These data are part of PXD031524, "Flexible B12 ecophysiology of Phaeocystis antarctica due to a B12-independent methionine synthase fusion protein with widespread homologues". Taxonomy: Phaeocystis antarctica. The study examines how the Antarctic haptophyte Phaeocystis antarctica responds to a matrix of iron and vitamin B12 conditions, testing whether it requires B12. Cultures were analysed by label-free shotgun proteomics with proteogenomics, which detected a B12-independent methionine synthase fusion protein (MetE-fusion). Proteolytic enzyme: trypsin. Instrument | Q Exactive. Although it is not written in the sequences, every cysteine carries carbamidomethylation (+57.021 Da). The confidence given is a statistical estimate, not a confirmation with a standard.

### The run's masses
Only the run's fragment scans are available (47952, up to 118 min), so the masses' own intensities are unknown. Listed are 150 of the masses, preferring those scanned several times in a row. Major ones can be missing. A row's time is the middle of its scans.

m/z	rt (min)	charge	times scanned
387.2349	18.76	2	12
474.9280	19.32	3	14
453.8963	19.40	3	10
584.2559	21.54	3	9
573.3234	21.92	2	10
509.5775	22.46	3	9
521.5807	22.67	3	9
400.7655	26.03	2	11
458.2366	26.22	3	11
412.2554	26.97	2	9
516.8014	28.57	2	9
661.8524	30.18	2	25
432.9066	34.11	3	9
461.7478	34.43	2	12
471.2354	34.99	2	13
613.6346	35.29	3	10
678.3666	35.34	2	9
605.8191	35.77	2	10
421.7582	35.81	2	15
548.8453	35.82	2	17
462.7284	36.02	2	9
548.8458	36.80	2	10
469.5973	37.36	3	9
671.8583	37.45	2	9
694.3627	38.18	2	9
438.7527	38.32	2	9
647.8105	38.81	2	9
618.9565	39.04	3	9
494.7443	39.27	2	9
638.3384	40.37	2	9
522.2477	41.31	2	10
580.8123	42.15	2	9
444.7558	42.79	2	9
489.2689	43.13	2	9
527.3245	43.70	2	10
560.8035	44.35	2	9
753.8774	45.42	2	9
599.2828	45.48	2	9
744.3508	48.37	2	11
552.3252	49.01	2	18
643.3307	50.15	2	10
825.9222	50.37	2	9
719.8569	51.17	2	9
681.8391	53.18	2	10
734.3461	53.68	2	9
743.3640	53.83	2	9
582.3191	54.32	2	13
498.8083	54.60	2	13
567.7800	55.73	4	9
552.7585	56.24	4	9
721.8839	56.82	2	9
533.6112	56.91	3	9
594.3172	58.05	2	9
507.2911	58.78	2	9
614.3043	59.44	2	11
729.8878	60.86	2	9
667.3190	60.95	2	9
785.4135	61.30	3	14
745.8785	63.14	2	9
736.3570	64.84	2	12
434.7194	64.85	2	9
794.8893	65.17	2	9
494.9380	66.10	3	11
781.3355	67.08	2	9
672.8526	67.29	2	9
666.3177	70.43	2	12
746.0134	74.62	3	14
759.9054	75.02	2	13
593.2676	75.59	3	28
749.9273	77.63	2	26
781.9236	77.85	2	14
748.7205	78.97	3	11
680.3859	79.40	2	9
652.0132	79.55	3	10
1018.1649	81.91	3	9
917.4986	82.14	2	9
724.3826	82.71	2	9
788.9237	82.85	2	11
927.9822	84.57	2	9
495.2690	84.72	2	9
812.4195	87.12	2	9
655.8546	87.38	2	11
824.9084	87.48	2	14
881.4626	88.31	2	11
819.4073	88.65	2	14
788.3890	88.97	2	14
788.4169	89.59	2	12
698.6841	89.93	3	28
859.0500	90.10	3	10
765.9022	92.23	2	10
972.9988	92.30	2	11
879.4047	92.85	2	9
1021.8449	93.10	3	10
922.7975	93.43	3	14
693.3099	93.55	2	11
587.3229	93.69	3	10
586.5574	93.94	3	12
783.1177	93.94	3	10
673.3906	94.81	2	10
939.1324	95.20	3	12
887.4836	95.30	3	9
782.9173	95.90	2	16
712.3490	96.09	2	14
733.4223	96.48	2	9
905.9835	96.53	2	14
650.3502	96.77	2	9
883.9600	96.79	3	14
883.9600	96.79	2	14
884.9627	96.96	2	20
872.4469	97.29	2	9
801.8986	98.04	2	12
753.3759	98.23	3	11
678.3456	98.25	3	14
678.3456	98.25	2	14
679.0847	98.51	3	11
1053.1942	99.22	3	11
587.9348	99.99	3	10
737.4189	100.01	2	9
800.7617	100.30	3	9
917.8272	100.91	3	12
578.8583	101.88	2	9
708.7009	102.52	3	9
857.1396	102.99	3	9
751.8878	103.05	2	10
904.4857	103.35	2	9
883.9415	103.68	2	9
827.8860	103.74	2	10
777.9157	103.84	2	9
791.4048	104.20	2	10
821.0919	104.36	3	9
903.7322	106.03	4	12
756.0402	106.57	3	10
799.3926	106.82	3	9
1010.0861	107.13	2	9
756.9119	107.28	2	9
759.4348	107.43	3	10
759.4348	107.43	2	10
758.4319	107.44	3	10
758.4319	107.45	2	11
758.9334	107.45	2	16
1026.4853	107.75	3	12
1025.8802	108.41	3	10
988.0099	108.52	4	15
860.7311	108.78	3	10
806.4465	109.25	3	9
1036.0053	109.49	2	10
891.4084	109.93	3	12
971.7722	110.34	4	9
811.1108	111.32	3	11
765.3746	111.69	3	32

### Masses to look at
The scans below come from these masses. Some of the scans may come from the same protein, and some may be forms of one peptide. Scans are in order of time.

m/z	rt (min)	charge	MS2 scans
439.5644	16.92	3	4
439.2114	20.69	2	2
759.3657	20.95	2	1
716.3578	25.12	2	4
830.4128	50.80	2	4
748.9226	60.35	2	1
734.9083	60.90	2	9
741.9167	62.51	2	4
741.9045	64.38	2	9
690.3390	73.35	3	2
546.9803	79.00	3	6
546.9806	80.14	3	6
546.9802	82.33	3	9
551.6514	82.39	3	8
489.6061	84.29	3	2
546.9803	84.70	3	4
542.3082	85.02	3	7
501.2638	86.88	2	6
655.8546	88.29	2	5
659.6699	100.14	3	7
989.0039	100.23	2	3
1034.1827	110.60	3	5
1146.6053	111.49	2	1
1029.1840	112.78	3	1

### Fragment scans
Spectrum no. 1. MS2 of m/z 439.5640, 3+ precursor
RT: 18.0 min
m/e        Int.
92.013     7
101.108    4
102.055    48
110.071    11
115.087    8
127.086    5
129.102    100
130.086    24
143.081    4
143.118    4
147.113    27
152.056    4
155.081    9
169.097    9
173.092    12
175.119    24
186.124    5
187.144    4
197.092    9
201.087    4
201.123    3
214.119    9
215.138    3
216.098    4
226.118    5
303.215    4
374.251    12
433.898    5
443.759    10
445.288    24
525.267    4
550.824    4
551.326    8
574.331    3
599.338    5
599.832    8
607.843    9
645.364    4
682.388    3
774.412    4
Interpretation: EADKVEAEAAKR
Match confidence: 0.99
Peak assignments:
* 102.055 = a1
* 445.288 = y4
* 175.119 = y1
* 173.092 = a2
* 374.251 = y3
* 201.087 = b2
* 303.215 = y2
* 525.267 = b5-H2O
* 774.412 = y7
* 645.364 = y6
* 101.108 = imm. K
* 574.331 = y5

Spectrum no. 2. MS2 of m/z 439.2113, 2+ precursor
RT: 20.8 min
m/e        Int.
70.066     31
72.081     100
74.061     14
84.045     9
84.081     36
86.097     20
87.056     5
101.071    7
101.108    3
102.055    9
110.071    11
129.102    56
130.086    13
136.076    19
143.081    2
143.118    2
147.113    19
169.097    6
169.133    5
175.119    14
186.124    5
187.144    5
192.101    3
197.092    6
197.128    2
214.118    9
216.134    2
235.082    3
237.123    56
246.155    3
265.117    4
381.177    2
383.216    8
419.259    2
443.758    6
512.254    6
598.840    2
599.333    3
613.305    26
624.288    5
Interpretation: TYTEHAR
Match confidence: 0.85
Peak assignments:
* 237.123 = a2
* 613.305 = y5
* 136.076 = imm. Y
* 74.061 = a1
* 175.119 = y1
* 110.071 = imm. H
* 84.045 = imm. E-H2O
* 102.055 = imm. E
* 383.216 = y3
* 512.254 = y4
* 265.117 = b2
* 246.155 = y2

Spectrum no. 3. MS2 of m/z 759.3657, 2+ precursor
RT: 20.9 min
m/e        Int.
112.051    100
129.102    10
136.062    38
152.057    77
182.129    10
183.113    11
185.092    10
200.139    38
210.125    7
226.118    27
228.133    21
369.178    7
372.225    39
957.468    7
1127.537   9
Interpretation: QVVSM(+15.99)AEAGGAEPQK
Match confidence: 0.60
Peak assignments:
* 372.225 = y3
* 200.139 = a2
* 228.133 = b2
* 129.102 = y1-H2O
* 1127.537 = y12-CH4SO
* 957.468 = y10
* 210.125 = b2-H2O

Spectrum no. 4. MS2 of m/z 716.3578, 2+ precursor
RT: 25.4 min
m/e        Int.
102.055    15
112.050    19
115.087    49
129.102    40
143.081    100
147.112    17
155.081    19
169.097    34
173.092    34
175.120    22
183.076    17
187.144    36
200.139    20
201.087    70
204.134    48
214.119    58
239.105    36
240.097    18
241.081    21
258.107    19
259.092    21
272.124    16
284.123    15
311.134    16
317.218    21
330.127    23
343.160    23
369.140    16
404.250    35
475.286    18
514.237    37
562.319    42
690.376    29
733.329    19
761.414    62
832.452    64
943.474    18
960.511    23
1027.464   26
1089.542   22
Interpretation: AAAEEQAAQSASLGK
Match confidence: 0.99
Peak assignments:
* 143.081 = b2
* 201.087 = AE internal
* 832.452 = y9
* 761.414 = y8
* 214.119 = b3
* 115.087 = a2
* 204.134 = y2
* 562.319 = y6
* 129.102 = y1-H2O
* 404.250 = y4
* 173.092 = AE-CO internal
* 690.376 = y7
* 343.160 = b4
* 330.127 = AEE internal
* 960.511 = y10
* 1089.542 = y11
* 317.218 = y3
* 259.092 = EE internal
* 241.081 = EE-H2O internal
* 258.107 = EQ internal
* 475.286 = y5
* 240.097 = EQ-H2O internal
* 147.112 = y1
* 183.076 = AE-H2O internal
* 272.124 = AAE internal
* 102.055 = imm. E

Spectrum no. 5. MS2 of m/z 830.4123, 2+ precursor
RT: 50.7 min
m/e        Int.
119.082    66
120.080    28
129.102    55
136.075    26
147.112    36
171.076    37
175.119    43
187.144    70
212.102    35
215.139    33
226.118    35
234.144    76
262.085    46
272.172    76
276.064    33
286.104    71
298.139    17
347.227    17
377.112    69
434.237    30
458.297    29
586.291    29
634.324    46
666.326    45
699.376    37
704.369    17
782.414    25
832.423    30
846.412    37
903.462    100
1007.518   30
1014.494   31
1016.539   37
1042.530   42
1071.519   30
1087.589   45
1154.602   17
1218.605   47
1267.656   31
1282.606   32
Interpretation: DTVQEALAQNGVTASR
Match confidence: 0.90
Peak assignments:
* 903.462 = y9
* 1087.589 = y11
* 175.119 = y1
* 1016.539 = y10
* 832.423 = y8
* 434.237 = y4
* 298.139 = b3-H2O
* 704.369 = y7
Probable second peptide in the scan: TCDPNGPLM(+15.99)M(+15.99)YISK, charge 2, m/z 829.86; its peaks: y1 147.112, y2 234.144, b2 262.085, y3 347.227, b3 377.112, y8 1014.494, y9 1071.519, y11 1282.606

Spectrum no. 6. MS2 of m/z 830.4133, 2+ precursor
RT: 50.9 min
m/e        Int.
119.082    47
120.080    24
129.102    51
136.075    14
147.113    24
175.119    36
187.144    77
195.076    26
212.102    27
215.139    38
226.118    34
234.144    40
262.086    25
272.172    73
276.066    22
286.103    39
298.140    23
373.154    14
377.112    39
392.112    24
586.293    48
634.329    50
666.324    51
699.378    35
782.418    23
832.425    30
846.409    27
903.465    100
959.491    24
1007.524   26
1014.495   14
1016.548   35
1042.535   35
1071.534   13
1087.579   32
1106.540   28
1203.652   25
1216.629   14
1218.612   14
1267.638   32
The same precursor as scan 5 and at about the same time. The peaks in common include that scan's y1, y8, y9, y10 and y11.
Interpretation: DTVQEALAQNGVTASR
Match confidence: 0.90
Peak assignments:
* 903.465 = y9
* 175.119 = y1
* 1016.548 = y10
* 1087.579 = y11
* 832.425 = y8
* 298.140 = b3-H2O
* 1216.629 = y12

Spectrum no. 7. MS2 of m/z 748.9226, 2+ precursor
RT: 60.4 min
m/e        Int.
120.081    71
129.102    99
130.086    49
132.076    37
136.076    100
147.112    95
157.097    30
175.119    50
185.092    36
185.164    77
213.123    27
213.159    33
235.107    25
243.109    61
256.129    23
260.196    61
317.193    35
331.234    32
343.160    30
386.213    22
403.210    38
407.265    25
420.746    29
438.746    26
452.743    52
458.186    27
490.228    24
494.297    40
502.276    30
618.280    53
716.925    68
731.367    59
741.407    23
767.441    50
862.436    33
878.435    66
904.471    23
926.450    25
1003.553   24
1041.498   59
Interpretation: unassigned

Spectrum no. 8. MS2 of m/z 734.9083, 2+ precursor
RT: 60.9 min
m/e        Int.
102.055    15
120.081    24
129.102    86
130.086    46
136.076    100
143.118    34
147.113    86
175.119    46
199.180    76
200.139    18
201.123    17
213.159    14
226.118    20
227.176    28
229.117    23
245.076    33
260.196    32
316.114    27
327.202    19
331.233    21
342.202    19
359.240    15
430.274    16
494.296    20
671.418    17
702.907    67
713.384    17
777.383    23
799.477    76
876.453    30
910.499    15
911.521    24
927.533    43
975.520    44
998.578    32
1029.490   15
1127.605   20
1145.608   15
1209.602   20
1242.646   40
Interpretation: no peptide assigned

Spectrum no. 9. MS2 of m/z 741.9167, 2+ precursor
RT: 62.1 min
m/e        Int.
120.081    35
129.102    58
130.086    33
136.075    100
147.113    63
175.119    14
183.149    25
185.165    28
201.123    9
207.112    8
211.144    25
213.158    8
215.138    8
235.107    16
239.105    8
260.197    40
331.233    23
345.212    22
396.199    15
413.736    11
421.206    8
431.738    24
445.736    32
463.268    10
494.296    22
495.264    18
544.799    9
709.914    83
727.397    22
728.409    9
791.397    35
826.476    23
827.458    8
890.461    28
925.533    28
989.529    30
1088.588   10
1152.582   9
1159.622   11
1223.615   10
Interpretation: (+28.03)-KTVTAM(+15.99)DVVYALK
Match confidence: 0.85
Peak assignments:
* 136.075 = imm. Y
* 709.914 = prec-CH4SO++
* 147.113 = y1
* 129.102 = y1-H2O
* 260.197 = y2
* 791.397 = b7
* 130.086 = y1-NH3
* 445.736 = b8++
* 989.529 = b9
* 890.461 = b8
* 925.533 = b9-CH4SO
* 331.233 = y3
* 727.397 = b7-CH4SO
* 494.296 = y4
* 495.264 = b9++
* 235.107 = YA internal
* 396.199 = b7++
* 1088.588 = b10-CH4SO
* 1223.615 = b11
* 1152.582 = b10
* 201.123 = TV internal
* 207.112 = YA-CO internal

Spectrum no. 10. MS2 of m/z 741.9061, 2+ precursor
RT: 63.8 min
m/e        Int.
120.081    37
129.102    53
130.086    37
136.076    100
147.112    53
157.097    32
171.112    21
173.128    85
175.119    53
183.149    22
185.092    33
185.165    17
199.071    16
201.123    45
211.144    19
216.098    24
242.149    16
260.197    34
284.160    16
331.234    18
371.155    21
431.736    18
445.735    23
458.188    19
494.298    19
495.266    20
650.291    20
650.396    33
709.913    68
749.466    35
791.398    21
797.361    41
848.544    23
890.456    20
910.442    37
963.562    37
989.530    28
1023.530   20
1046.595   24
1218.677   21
Interpretation: TVTAM(+15.99)DVVYALKR
Match confidence: 0.99
Peak assignments:
* 136.076 = imm. Y
* 173.128 = a2
* 175.119 = y1
* 201.123 = b2
* 963.562 = y8
* 749.466 = y6
* 650.396 = y5
* 1046.595 = y9-CH4SO
* 1218.677 = y11-CH4SO
* 284.160 = b3-H2O

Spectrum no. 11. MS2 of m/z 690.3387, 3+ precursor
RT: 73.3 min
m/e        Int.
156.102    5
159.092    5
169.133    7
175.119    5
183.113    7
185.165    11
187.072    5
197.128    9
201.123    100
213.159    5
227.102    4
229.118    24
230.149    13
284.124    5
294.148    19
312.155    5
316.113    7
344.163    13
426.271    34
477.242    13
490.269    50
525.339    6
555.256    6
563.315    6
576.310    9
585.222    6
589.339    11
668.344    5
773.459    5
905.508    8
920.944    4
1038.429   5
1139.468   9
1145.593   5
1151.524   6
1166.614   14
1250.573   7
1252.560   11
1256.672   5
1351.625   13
Interpretation: DLTSDGSHPEWAAIVPVM(+15.99)K
Match confidence: 0.90
Peak assignments:
* 201.123 = a2
* 490.269 = y4
* 426.271 = y4-CH4SO
* 229.118 = b2
* 294.148 = y2
* 344.163 = PVM(+15.99) internal
* 230.149 = y2-CH4SO
* 589.339 = y5
* 185.165 = IV-CO internal
* 197.128 = VP internal
* 169.133 = VP-CO internal
* 525.339 = y5-CH4SO
* 555.256 = PEWAA internal
* 312.155 = b3-H2O
* 1256.672 = y11
* 668.344 = PEWAAI internal
* 213.159 = IV internal
* 159.092 = imm. W
* 773.459 = y7
* 920.944 = y17++
* 227.102 = PE internal
Probable second peptide in the scan: DAELTPDAIDQNVLVGGSTR, charge 3, m/z 691.01; its peaks: y1 175.119, b2 187.072, b3 316.113, y5 477.242, y6 576.310, y11 1145.593

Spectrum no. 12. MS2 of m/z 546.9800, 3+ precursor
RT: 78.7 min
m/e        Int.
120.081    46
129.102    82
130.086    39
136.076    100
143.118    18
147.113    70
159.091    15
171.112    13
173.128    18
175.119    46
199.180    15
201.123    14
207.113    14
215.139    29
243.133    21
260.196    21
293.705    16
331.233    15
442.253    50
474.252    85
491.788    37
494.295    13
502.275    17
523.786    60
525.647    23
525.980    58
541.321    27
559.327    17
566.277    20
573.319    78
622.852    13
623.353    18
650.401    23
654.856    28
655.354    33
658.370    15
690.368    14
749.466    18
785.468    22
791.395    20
Interpretation: RK(+28.03)TVTAM(+15.99)DVVYALK
Match confidence: 0.30
Lower-ranked matches: R(+28.03)KTVTAM(+15.99)DVVYALK (prob. 0.10)
Too few site-determining ions to place the modification firmly.
Peak assignments (first sequence):
* 136.076 = imm. Y
* 474.252 = b8++
* 129.102 = y1-H2O
* 573.319 = b10++
* 147.113 = y1
* 523.786 = b9++
* 130.086 = y1-NH3
* 655.354 = b11++ M+1
* 654.856 = b11++
* 525.647 = prec-CH4SO+++
* 260.196 = y2
* 173.128 = TV-CO internal
* 331.233 = y3
* 201.123 = TV internal
* 690.368 = b12++
* 494.295 = y4

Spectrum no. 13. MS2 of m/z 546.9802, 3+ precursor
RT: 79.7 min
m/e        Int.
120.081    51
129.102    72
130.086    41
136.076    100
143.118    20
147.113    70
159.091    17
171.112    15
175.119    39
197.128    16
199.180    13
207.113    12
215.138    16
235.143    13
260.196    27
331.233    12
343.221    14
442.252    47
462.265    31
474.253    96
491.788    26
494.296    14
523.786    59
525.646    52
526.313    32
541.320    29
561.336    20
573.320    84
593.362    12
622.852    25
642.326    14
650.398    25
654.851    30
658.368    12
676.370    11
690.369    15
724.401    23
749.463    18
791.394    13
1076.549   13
Compared with scan 9, this peptide measures about 156.10 Da heavier. Shared peaks include that scan's y1, y2, y3 and y4. Moved by the same mass, divided by the ion's charge: that scan's b7++ to 474.253 (b8++ here), b8++ to 523.786 (b9++ here), b9++ to 573.320 (b10++ here).
Interpretation: RK(+28.03)TVTAM(+15.99)DVVYALK
Match confidence: 0.65
Lower-ranked matches: R(+28.03)KTVTAM(+15.99)DVVYALK (prob. 0.15)
Too few site-determining ions to place the modification firmly.
Peak assignments (first sequence):
* 136.076 = imm. Y
* 474.253 = b8++
* 573.320 = b10++
* 129.102 = y1-H2O
* 147.113 = y1
* 523.786 = b9++
* 525.646 = prec-CH4SO+++
* 130.086 = y1-NH3
* 654.851 = b11++
* 260.196 = y2
* 690.369 = b12++
* 494.296 = y4
* 343.221 = b6++
* 593.362 = y5
* 331.233 = y3

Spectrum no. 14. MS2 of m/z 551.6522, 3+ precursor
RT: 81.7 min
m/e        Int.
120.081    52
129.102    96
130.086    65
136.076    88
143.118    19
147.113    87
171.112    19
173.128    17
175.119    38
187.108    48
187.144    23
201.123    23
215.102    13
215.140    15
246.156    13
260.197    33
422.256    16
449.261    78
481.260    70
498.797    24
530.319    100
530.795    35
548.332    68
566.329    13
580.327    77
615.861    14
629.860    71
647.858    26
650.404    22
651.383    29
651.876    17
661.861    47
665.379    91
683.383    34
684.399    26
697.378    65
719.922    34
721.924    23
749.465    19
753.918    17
Interpretation: RK(+42.05)TVTAM(+15.99)DVVYALK
Match confidence: 0.35
Peak assignments:
* 530.319 = prec-CH4SO+++
* 129.102 = y1-H2O
* 136.076 = imm. Y
* 147.113 = y1
* 580.327 = b10++
* 481.260 = b8++
* 130.086 = y1-NH3
* 697.378 = b12++
* 661.861 = b11++
* 530.795 = b9++
* 260.197 = y2
* 753.918 = b13++

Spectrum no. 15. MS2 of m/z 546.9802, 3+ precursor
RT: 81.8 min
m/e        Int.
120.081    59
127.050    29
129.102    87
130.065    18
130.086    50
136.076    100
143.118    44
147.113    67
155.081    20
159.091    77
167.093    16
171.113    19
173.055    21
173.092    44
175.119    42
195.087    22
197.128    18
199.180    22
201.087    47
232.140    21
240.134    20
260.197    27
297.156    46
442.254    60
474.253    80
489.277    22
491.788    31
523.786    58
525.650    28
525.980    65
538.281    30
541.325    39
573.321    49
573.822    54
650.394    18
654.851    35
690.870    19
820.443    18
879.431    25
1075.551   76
Interpretation: RK(+28.03)TVTAM(+15.99)DVVYALK
Match confidence: 0.30
Lower-ranked matches: R(+28.03)KTVTAM(+15.99)DVVYALK (prob. 0.05)
Too few site-determining ions to place the modification firmly.
Peak assignments (first sequence):
* 136.076 = imm. Y
* 129.102 = y1-H2O
* 474.253 = b8++
* 147.113 = y1
* 523.786 = b9++
* 573.822 = b10++ M+1
* 130.086 = y1-NH3
* 573.321 = b10++
* 654.851 = b11++
* 525.650 = prec-CH4SO+++
* 260.197 = y2

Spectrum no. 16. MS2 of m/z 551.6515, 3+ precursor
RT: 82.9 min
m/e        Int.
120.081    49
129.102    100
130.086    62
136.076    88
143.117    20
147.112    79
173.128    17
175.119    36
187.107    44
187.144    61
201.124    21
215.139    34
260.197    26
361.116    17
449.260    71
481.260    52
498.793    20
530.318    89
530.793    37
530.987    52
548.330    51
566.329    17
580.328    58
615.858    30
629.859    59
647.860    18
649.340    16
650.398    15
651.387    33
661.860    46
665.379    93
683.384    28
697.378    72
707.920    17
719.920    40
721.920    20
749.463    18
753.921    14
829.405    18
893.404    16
Interpretation: RK(+42.05)TVTAM(+15.99)DVVYALK
Match confidence: 0.35
Peak assignments:
* 129.102 = y1-H2O
* 530.318 = prec-CH4SO+++
* 136.076 = imm. Y
* 147.112 = y1
* 697.378 = b12++
* 130.086 = y1-NH3
* 580.328 = b10++
* 481.260 = b8++
* 661.860 = b11++
* 530.793 = b9++
* 260.197 = y2
* 753.921 = b13++

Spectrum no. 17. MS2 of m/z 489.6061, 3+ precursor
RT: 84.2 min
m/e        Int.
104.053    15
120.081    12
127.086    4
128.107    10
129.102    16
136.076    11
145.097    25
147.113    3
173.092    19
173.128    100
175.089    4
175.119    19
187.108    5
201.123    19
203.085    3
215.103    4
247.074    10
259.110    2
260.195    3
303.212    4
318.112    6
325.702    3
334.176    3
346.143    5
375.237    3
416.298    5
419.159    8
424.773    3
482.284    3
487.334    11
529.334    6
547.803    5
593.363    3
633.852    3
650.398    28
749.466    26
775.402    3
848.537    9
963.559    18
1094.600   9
Compared with scan 10, this peptide measures about 16.00 Da lighter. The peaks in common include scan 10's b2, y1, y5, y6 and y8.
Interpretation: TVTAMDVVYALKR
Match confidence: 0.99
Peak assignments:
* 173.128 = a2
* 650.398 = y5
* 749.466 = y6
* 145.097 = TA-CO internal
* 173.092 = TA internal
* 175.119 = y1
* 201.123 = b2
* 963.559 = y8
* 104.053 = imm. M
* 136.076 = imm. Y
* 487.334 = y4
* 247.074 = MD internal
* 1094.600 = y9
* 848.537 = y7
* 419.159 = TAMD internal
* 318.112 = AMD internal
* 346.143 = MDV internal
* 187.108 = DV-CO internal
* 547.803 = y9++
* 416.298 = y3
* 215.103 = DV internal
* 175.089 = AM-CO internal
* 303.212 = y2
* 424.773 = y7++
* 375.237 = y6++
* 633.852 = y11++
* 482.284 = y8++
* 334.176 = VYA internal
* 203.085 = AM internal
* 325.702 = y5++

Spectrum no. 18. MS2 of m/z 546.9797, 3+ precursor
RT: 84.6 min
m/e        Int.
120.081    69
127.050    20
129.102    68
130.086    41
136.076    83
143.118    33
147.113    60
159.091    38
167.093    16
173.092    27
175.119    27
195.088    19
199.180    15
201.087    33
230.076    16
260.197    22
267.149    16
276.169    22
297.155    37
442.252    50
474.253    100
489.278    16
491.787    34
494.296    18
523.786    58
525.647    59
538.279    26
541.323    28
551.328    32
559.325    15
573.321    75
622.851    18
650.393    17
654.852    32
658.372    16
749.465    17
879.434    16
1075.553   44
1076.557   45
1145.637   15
Interpretation: RK(+28.03)TVTAM(+15.99)DVVYALK
Match confidence: 0.30
Lower-ranked matches: R(+28.03)KTVTAM(+15.99)DVVYALK (prob. 0.10)
Too few site-determining ions to place the modification firmly.
Peak assignments (first sequence):
* 474.253 = b8++
* 136.076 = imm. Y
* 573.321 = b10++
* 129.102 = y1-H2O
* 147.113 = y1
* 525.647 = prec-CH4SO+++
* 523.786 = b9++
* 130.086 = y1-NH3
* 654.852 = b11++
* 260.197 = y2
* 494.296 = y4
* 1145.637 = b10

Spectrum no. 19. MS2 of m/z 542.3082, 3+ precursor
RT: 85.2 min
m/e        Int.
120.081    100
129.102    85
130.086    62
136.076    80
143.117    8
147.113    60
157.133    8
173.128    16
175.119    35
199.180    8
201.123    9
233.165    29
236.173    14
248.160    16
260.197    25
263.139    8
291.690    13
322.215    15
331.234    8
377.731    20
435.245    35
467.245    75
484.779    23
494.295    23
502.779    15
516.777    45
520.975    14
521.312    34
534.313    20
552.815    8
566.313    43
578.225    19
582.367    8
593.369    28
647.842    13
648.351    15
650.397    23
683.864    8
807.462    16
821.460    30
Interpretation: R(+14.02)KTVTAM(+15.99)DVVYALK
Match confidence: 0.45
Lower-ranked matches: RK(+14.02)TVTAM(+15.99)DVVYALK (prob. 0.40)
Too few site-determining ions to place the modification firmly.
Peak assignments (first sequence):
* 129.102 = y1-H2O
* 136.076 = imm. Y
* 467.245 = b8++
* 130.086 = y1-NH3
* 147.113 = y1
* 516.777 = b9++
* 566.313 = b10++
* 593.369 = y5
* 260.197 = y2
* 494.295 = y4
* 173.128 = TV-CO internal
* 807.462 = y7
* 520.975 = prec-CH4SO+++
* 291.690 = b5-H2O++
* 647.842 = b11++
* 201.123 = TV internal
* 263.139 = VY internal
* 331.234 = y3
* 582.367 = b5-H2O

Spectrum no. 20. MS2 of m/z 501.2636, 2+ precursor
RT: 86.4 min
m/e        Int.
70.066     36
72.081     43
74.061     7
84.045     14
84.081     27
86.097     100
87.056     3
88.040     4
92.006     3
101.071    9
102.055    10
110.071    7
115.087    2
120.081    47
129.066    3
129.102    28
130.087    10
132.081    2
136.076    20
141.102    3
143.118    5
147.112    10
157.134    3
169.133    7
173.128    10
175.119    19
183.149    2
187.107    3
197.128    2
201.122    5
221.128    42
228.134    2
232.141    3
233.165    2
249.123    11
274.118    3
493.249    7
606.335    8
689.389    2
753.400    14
Interpretation: TFFLNFGR
Match confidence: 0.99
Peak assignments:
* 86.097 = imm. L/I
* 120.081 = imm. F
* 221.128 = a2
* 175.119 = y1
* 753.400 = y6
* 249.123 = b2
* 606.335 = y5
* 493.249 = y4
* 74.061 = a1
* 87.056 = imm. N
* 232.141 = y2
* 228.134 = LN internal

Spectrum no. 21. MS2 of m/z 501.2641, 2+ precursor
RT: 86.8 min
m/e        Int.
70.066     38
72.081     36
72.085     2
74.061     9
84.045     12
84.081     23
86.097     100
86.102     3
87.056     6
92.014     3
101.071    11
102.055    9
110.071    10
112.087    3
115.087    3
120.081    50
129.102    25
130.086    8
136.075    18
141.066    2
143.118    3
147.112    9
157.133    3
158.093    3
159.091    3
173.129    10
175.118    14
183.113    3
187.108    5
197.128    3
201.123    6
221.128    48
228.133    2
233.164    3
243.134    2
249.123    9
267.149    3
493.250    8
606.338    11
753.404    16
The same precursor as scan 20 and at about the same time. Recurring here: scan 20's b2, y1, y4, y5 and y6.
Interpretation: TFFLNFGR
Match confidence: 0.95
Peak assignments:
* 86.097 = imm. L/I
* 120.081 = imm. F
* 221.128 = a2
* 753.404 = y6
* 175.118 = y1
* 606.338 = y5
* 74.061 = a1
* 249.123 = b2
* 493.250 = y4
* 87.056 = imm. N
* 158.093 = y1-NH3
* 112.087 = imm. R-NH3
* 228.133 = LN internal

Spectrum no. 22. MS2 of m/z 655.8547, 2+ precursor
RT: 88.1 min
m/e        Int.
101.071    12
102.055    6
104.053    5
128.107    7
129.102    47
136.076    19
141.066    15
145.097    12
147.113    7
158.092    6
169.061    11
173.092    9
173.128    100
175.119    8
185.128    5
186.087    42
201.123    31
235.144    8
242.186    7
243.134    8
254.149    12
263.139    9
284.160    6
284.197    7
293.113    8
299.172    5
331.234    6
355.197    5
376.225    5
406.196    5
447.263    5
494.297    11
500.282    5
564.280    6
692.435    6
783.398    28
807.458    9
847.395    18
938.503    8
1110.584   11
Against scan 17, the neutral mass is about 156.10 Da lighter. Shared peaks include scan 17's b2. Shifted by that mass: that scan's y2 to 147.113 (y1 here), y4 to 331.234 (y3 here), y5 to 494.297 (y4 here), y7 to 692.435 (y6 here), y8 to 807.458 (y7 here).
Interpretation: TVTAMDVVYALK
Match confidence: 0.99
Peak assignments:
* 173.128 = a2
* 129.102 = y1-H2O
* 201.123 = b2
* 136.076 = imm. Y
* 145.097 = TA-CO internal
* 1110.584 = y10
* 494.297 = y4
* 173.092 = TA internal
* 263.139 = VY internal
* 807.458 = y7
* 938.503 = y8
* 235.144 = VY-CO internal
* 147.113 = y1
* 242.186 = y2-H2O
* 331.234 = y3
* 284.160 = b3-H2O
* 692.435 = y6
* 104.053 = imm. M
* 355.197 = b4-H2O
* 185.128 = AL internal
* 447.263 = VYAL internal

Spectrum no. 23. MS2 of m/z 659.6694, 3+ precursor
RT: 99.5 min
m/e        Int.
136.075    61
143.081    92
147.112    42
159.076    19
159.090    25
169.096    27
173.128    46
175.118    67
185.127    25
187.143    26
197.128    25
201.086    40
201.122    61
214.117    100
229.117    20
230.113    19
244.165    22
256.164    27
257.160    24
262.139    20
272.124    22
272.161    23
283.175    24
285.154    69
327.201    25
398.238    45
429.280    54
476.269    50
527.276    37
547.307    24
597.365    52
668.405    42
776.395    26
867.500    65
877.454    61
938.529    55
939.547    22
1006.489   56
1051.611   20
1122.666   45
Interpretation: SAIASLEAEVETTQATLDK
Match confidence: 0.90
Peak assignments:
* 877.454 = y8
* 1006.489 = y9
* 476.269 = y4
* 147.112 = y1
* 547.307 = y5
* 272.161 = b3
* 244.165 = a3
* 262.139 = y2
* 159.076 = b2

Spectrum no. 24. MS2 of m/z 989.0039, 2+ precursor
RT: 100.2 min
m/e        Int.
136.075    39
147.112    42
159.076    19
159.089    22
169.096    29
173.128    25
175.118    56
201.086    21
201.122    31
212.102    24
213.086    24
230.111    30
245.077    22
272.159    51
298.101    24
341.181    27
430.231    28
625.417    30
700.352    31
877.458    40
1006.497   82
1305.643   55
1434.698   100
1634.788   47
Same neutral mass as scan 23, in a different charge state. The peaks in common include that scan's b2, b3, y1, y8 and y9.
Interpretation: SAIASLEAEVETTQATLDK
Match confidence: 0.99
Peak assignments:
* 1434.698 = y13
* 1006.497 = y9
* 1305.643 = y12
* 272.159 = b3
* 1634.788 = y15
* 147.112 = y1
* 877.458 = y8
* 201.122 = SL internal
* 230.111 = TQ internal
* 430.231 = b5
* 173.128 = SL-CO internal
* 212.102 = TQ-H2O internal
* 201.086 = EA internal
* 159.076 = b2

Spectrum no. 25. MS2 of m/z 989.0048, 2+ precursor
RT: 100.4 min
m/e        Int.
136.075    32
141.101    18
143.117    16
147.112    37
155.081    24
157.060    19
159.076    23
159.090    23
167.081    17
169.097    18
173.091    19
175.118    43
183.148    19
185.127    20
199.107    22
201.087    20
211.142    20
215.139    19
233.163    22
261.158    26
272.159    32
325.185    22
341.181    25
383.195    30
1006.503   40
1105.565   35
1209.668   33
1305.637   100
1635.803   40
Same precursor as scan 24 and at about the same time. The peaks in common include scan 24's b2, b3, y1, y9 and y12.
Interpretation: SAIASLEAEVETTQATLDK
Match confidence: 0.90
Peak assignments:
* 1305.637 = y12
* 1006.503 = y9
* 147.112 = y1
* 1105.565 = y10
* 272.159 = b3
* 159.076 = b2
* 325.185 = b4-H2O

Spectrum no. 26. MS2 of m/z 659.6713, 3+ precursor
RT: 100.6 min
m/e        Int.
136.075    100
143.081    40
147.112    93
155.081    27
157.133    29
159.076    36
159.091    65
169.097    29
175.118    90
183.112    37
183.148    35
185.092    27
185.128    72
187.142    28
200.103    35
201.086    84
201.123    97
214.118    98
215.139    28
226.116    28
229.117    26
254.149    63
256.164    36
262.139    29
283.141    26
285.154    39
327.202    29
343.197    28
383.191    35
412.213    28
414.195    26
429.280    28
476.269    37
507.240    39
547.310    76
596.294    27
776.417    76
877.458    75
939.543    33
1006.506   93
Same neutral mass as scan 24, at another charge and at about the same time. Shared peaks include scan 24's b2, y1, y8 and y9.
Interpretation: SAIASLEAEVETTQATLDK
Match confidence: 0.99
Peak assignments:
* 147.112 = y1
* 1006.506 = y9
* 547.310 = y5
* 776.417 = y7
* 877.458 = y8
* 254.149 = b3-H2O
* 476.269 = y4
* 256.164 = AIA internal
* 159.076 = b2
* 262.139 = y2
* 412.213 = b5-H2O
* 343.197 = b4

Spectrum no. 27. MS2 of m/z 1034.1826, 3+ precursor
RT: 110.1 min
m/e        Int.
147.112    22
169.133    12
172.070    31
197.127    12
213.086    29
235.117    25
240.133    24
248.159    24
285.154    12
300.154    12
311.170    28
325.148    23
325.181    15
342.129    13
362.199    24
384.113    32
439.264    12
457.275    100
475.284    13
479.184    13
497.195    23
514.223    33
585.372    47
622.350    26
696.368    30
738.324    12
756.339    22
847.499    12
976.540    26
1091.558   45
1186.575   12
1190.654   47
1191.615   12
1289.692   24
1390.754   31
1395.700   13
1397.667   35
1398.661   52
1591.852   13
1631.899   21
Interpretation: GNLGFM(+15.99)FTNGDLGELQTVVDEYVKPAAAK
Match confidence: 0.90
Peak assignments:
* 457.275 = y5
* 585.372 = y6
* 1091.558 = y10
* 1397.667 = b26-H2O++
* 172.070 = b2
* 1390.754 = y13
* 311.170 = PAAA internal
* 976.540 = y9
* 240.133 = PAA internal
* 1289.692 = y12
* 325.148 = b4-NH3
* 147.112 = y1
* 1631.899 = y15
* 300.154 = LGE internal
* 285.154 = b3
* 847.499 = y8

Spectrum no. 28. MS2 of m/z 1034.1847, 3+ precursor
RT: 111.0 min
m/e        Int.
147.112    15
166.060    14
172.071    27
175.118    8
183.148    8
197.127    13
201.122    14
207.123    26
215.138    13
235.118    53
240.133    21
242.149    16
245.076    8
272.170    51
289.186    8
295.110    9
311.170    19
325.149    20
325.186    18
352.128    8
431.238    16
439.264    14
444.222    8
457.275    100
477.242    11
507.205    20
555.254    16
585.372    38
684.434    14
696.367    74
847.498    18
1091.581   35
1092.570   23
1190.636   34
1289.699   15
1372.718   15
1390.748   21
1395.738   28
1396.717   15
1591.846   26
The same precursor as scan 27. Shared peaks include scan 27's b2, y1, y5, y6, y8, y10, y12 and y13.
Interpretation: GNLGFM(+15.99)FTNGDLGELQTVVDEYVKPAAAK
Match confidence: 0.90
Peak assignments:
* 457.275 = y5
* 585.372 = y6
* 1091.581 = y10
* 1190.636 = y11
* 172.071 = b2
* 1390.748 = y13
* 240.133 = PAA internal
* 325.149 = b4-NH3
* 507.205 = VDEY internal
* 311.170 = PAAA internal
* 847.498 = y8
* 147.112 = y1
* 1289.699 = y12
* 684.434 = y7
* 201.122 = y2-NH3
* 289.186 = y3

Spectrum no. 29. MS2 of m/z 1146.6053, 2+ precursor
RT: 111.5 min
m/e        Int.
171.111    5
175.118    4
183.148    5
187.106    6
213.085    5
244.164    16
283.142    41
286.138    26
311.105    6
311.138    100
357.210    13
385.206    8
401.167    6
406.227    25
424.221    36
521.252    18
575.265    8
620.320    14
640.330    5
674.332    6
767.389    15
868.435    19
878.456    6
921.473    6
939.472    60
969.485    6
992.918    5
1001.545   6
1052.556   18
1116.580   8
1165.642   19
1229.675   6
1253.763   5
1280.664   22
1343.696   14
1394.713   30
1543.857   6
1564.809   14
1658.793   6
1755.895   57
Interpretation: YFILPDSLNLDTLLVDDTPK
Match confidence: 0.99
Peak assignments:
* 311.138 = b2
* 1755.895 = y16
* 283.142 = a2
* 424.221 = b3
* 244.164 = y2
* 1343.696 = y12
* 1116.580 = y10
* 575.265 = y5
* 878.456 = y16++
* 674.332 = y6
* 1001.545 = y9
* 213.085 = PD internal
* 640.330 = PDSLNL internal

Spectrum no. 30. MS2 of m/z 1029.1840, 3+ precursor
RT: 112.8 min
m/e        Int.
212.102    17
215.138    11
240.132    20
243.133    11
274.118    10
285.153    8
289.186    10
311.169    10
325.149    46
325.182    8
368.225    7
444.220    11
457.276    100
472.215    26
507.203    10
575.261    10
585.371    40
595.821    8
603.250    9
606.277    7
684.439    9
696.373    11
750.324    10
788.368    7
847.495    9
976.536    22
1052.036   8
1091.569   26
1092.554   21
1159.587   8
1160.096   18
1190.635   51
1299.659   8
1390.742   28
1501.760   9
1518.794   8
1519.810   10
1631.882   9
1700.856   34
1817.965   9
Interpretation: GNLGFMFTNGDLGELQTVVDEYVKPAAAK isolated at M+1
Match confidence: 0.90
Lower-ranked matches: GNLGFMFTN(+0.98)GDLGELQTVVDEYVKPAAAK (prob. 0.05)
The 1 Da shift has two readings: isotope or deamidation.
Peak assignments (first sequence):
* 457.276 = y5
* 1190.635 = y11
* 325.149 = b4-NH3
* 585.371 = y6
* 1390.742 = y13
* 472.215 = b5-NH3
* 1091.569 = y10
* 976.536 = y9
* 240.132 = PAA internal
* 1160.096 = y22++ M+1
* 215.138 = EL-CO internal
* 243.133 = EL internal
* 289.186 = y3
* 311.169 = PAAA internal
* 1519.810 = y14 M+1
* 750.324 = b7-NH3
* 507.203 = VDEY internal
* 684.439 = y7
* 603.250 = b6-NH3
* 1501.760 = y14-NH3
* 1631.882 = y15
* 1817.965 = y17
* 847.495 = y8
* 1518.794 = y14
* 285.153 = b3
* 1052.036 = y20++
* 1159.587 = y22++
* 595.821 = y11++
* 368.225 = KPAA internal

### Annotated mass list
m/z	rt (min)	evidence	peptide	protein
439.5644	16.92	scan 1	EADKVEAEAAKR	Uncharacterized protein (A0A7S0F2T6)
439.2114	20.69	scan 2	TYTEHAR	Histone H4 (A0A7S0NAG5)
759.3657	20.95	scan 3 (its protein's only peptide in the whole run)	QVVSM(+15.99)AEAGGAEPQK (uncertain)	Uncharacterized protein (A0A7S0I5Z1), if the peptide is right (rests on one peptide)
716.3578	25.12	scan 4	AAAEEQAAQSASLGK	Uncharacterized protein (A0A7S0F2T6)
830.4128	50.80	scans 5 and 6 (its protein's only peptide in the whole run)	DTVQEALAQNGVTASR	Amino acid transporter transmembrane domain-containing protein (A0A7S0HLE0) (rests on one peptide)
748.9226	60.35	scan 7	not assigned	-
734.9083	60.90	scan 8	not assigned	-
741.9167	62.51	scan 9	(+28.03)-KTVTAM(+15.99)DVVYALK	Histone H4 (A0A7S0NAG5)
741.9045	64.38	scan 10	TVTAM(+15.99)DVVYALKR	Histone H4 (A0A7S0NAG5)
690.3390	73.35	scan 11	DLTSDGSHPEWAAIVPVM(+15.99)K	60S acidic ribosomal protein P0 (A0A7S0E6J0)
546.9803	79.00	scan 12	RK(+28.03)TVTAM(+15.99)DVVYALK (only a guess)	Histone H4 (A0A7S0NAG5), if the peptide is right
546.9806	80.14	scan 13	RK(+28.03)TVTAM(+15.99)DVVYALK (site uncertain)	Histone H4 (A0A7S0NAG5)
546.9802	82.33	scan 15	RK(+28.03)TVTAM(+15.99)DVVYALK (only a guess)	Histone H4 (A0A7S0NAG5), if the peptide is right
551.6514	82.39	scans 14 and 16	RK(+42.05)TVTAM(+15.99)DVVYALK (only a guess)	Histone H4 (A0A7S0NAG5), if the peptide is right
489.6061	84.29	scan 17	TVTAMDVVYALKR	Histone H4 (A0A7S0NAG5)
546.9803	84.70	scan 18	RK(+28.03)TVTAM(+15.99)DVVYALK (only a guess)	Histone H4 (A0A7S0NAG5), if the peptide is right
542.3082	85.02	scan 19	R(+14.02)KTVTAM(+15.99)DVVYALK (site uncertain)	Histone H4 (A0A7S0NAG5)
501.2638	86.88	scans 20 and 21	TFFLNFGR	Uncharacterized protein (A0A7S0F2T6)
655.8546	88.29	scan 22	TVTAMDVVYALK	Histone H4 (A0A7S0NAG5)
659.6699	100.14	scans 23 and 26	SAIASLEAEVETTQATLDK	Uncharacterized protein (A0A7S0F2T6)
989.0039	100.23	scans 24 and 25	SAIASLEAEVETTQATLDK	Uncharacterized protein (A0A7S0F2T6)
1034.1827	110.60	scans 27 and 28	GNLGFM(+15.99)FTNGDLGELQTVVDEYVKPAAAK	60S acidic ribosomal protein P0 (A0A7S0E6J0)
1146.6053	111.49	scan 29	YFILPDSLNLDTLLVDDTPK	Small nuclear ribonucleoprotein Sm D1 (A0A7S0H687)
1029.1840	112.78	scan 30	GNLGFMFTNGDLGELQTVVDEYVKPAAAK isolated at M+1	60S acidic ribosomal protein P0 (A0A7S0E6J0)

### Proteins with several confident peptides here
- Scans 1, 4, 20, 21, 23, 24, 25 and 26: 4 peptides of Uncharacterized protein (PANT1444_LOCUS16534, A0A7S0F2T6). These scans cover residues 37-51, 134-160 and 209-220 of its 273 residues.
- Scans 2, 9, 10, 13, 17, 19 and 22: 5 peptides of Histone H4 (PANT1444_LOCUS17313, A0A7S0NAG5). These scans cover residues 72-93 of its 103 residues. Scans 12, 14, 15, 16 and 18 may belong here too.
- Scans 11, 27, 28 and 30: 2 peptides of 60S acidic ribosomal protein P0 (PANT1444_LOCUS3952, A0A7S0E6J0). These scans cover residues 64-111 of its 298 residues.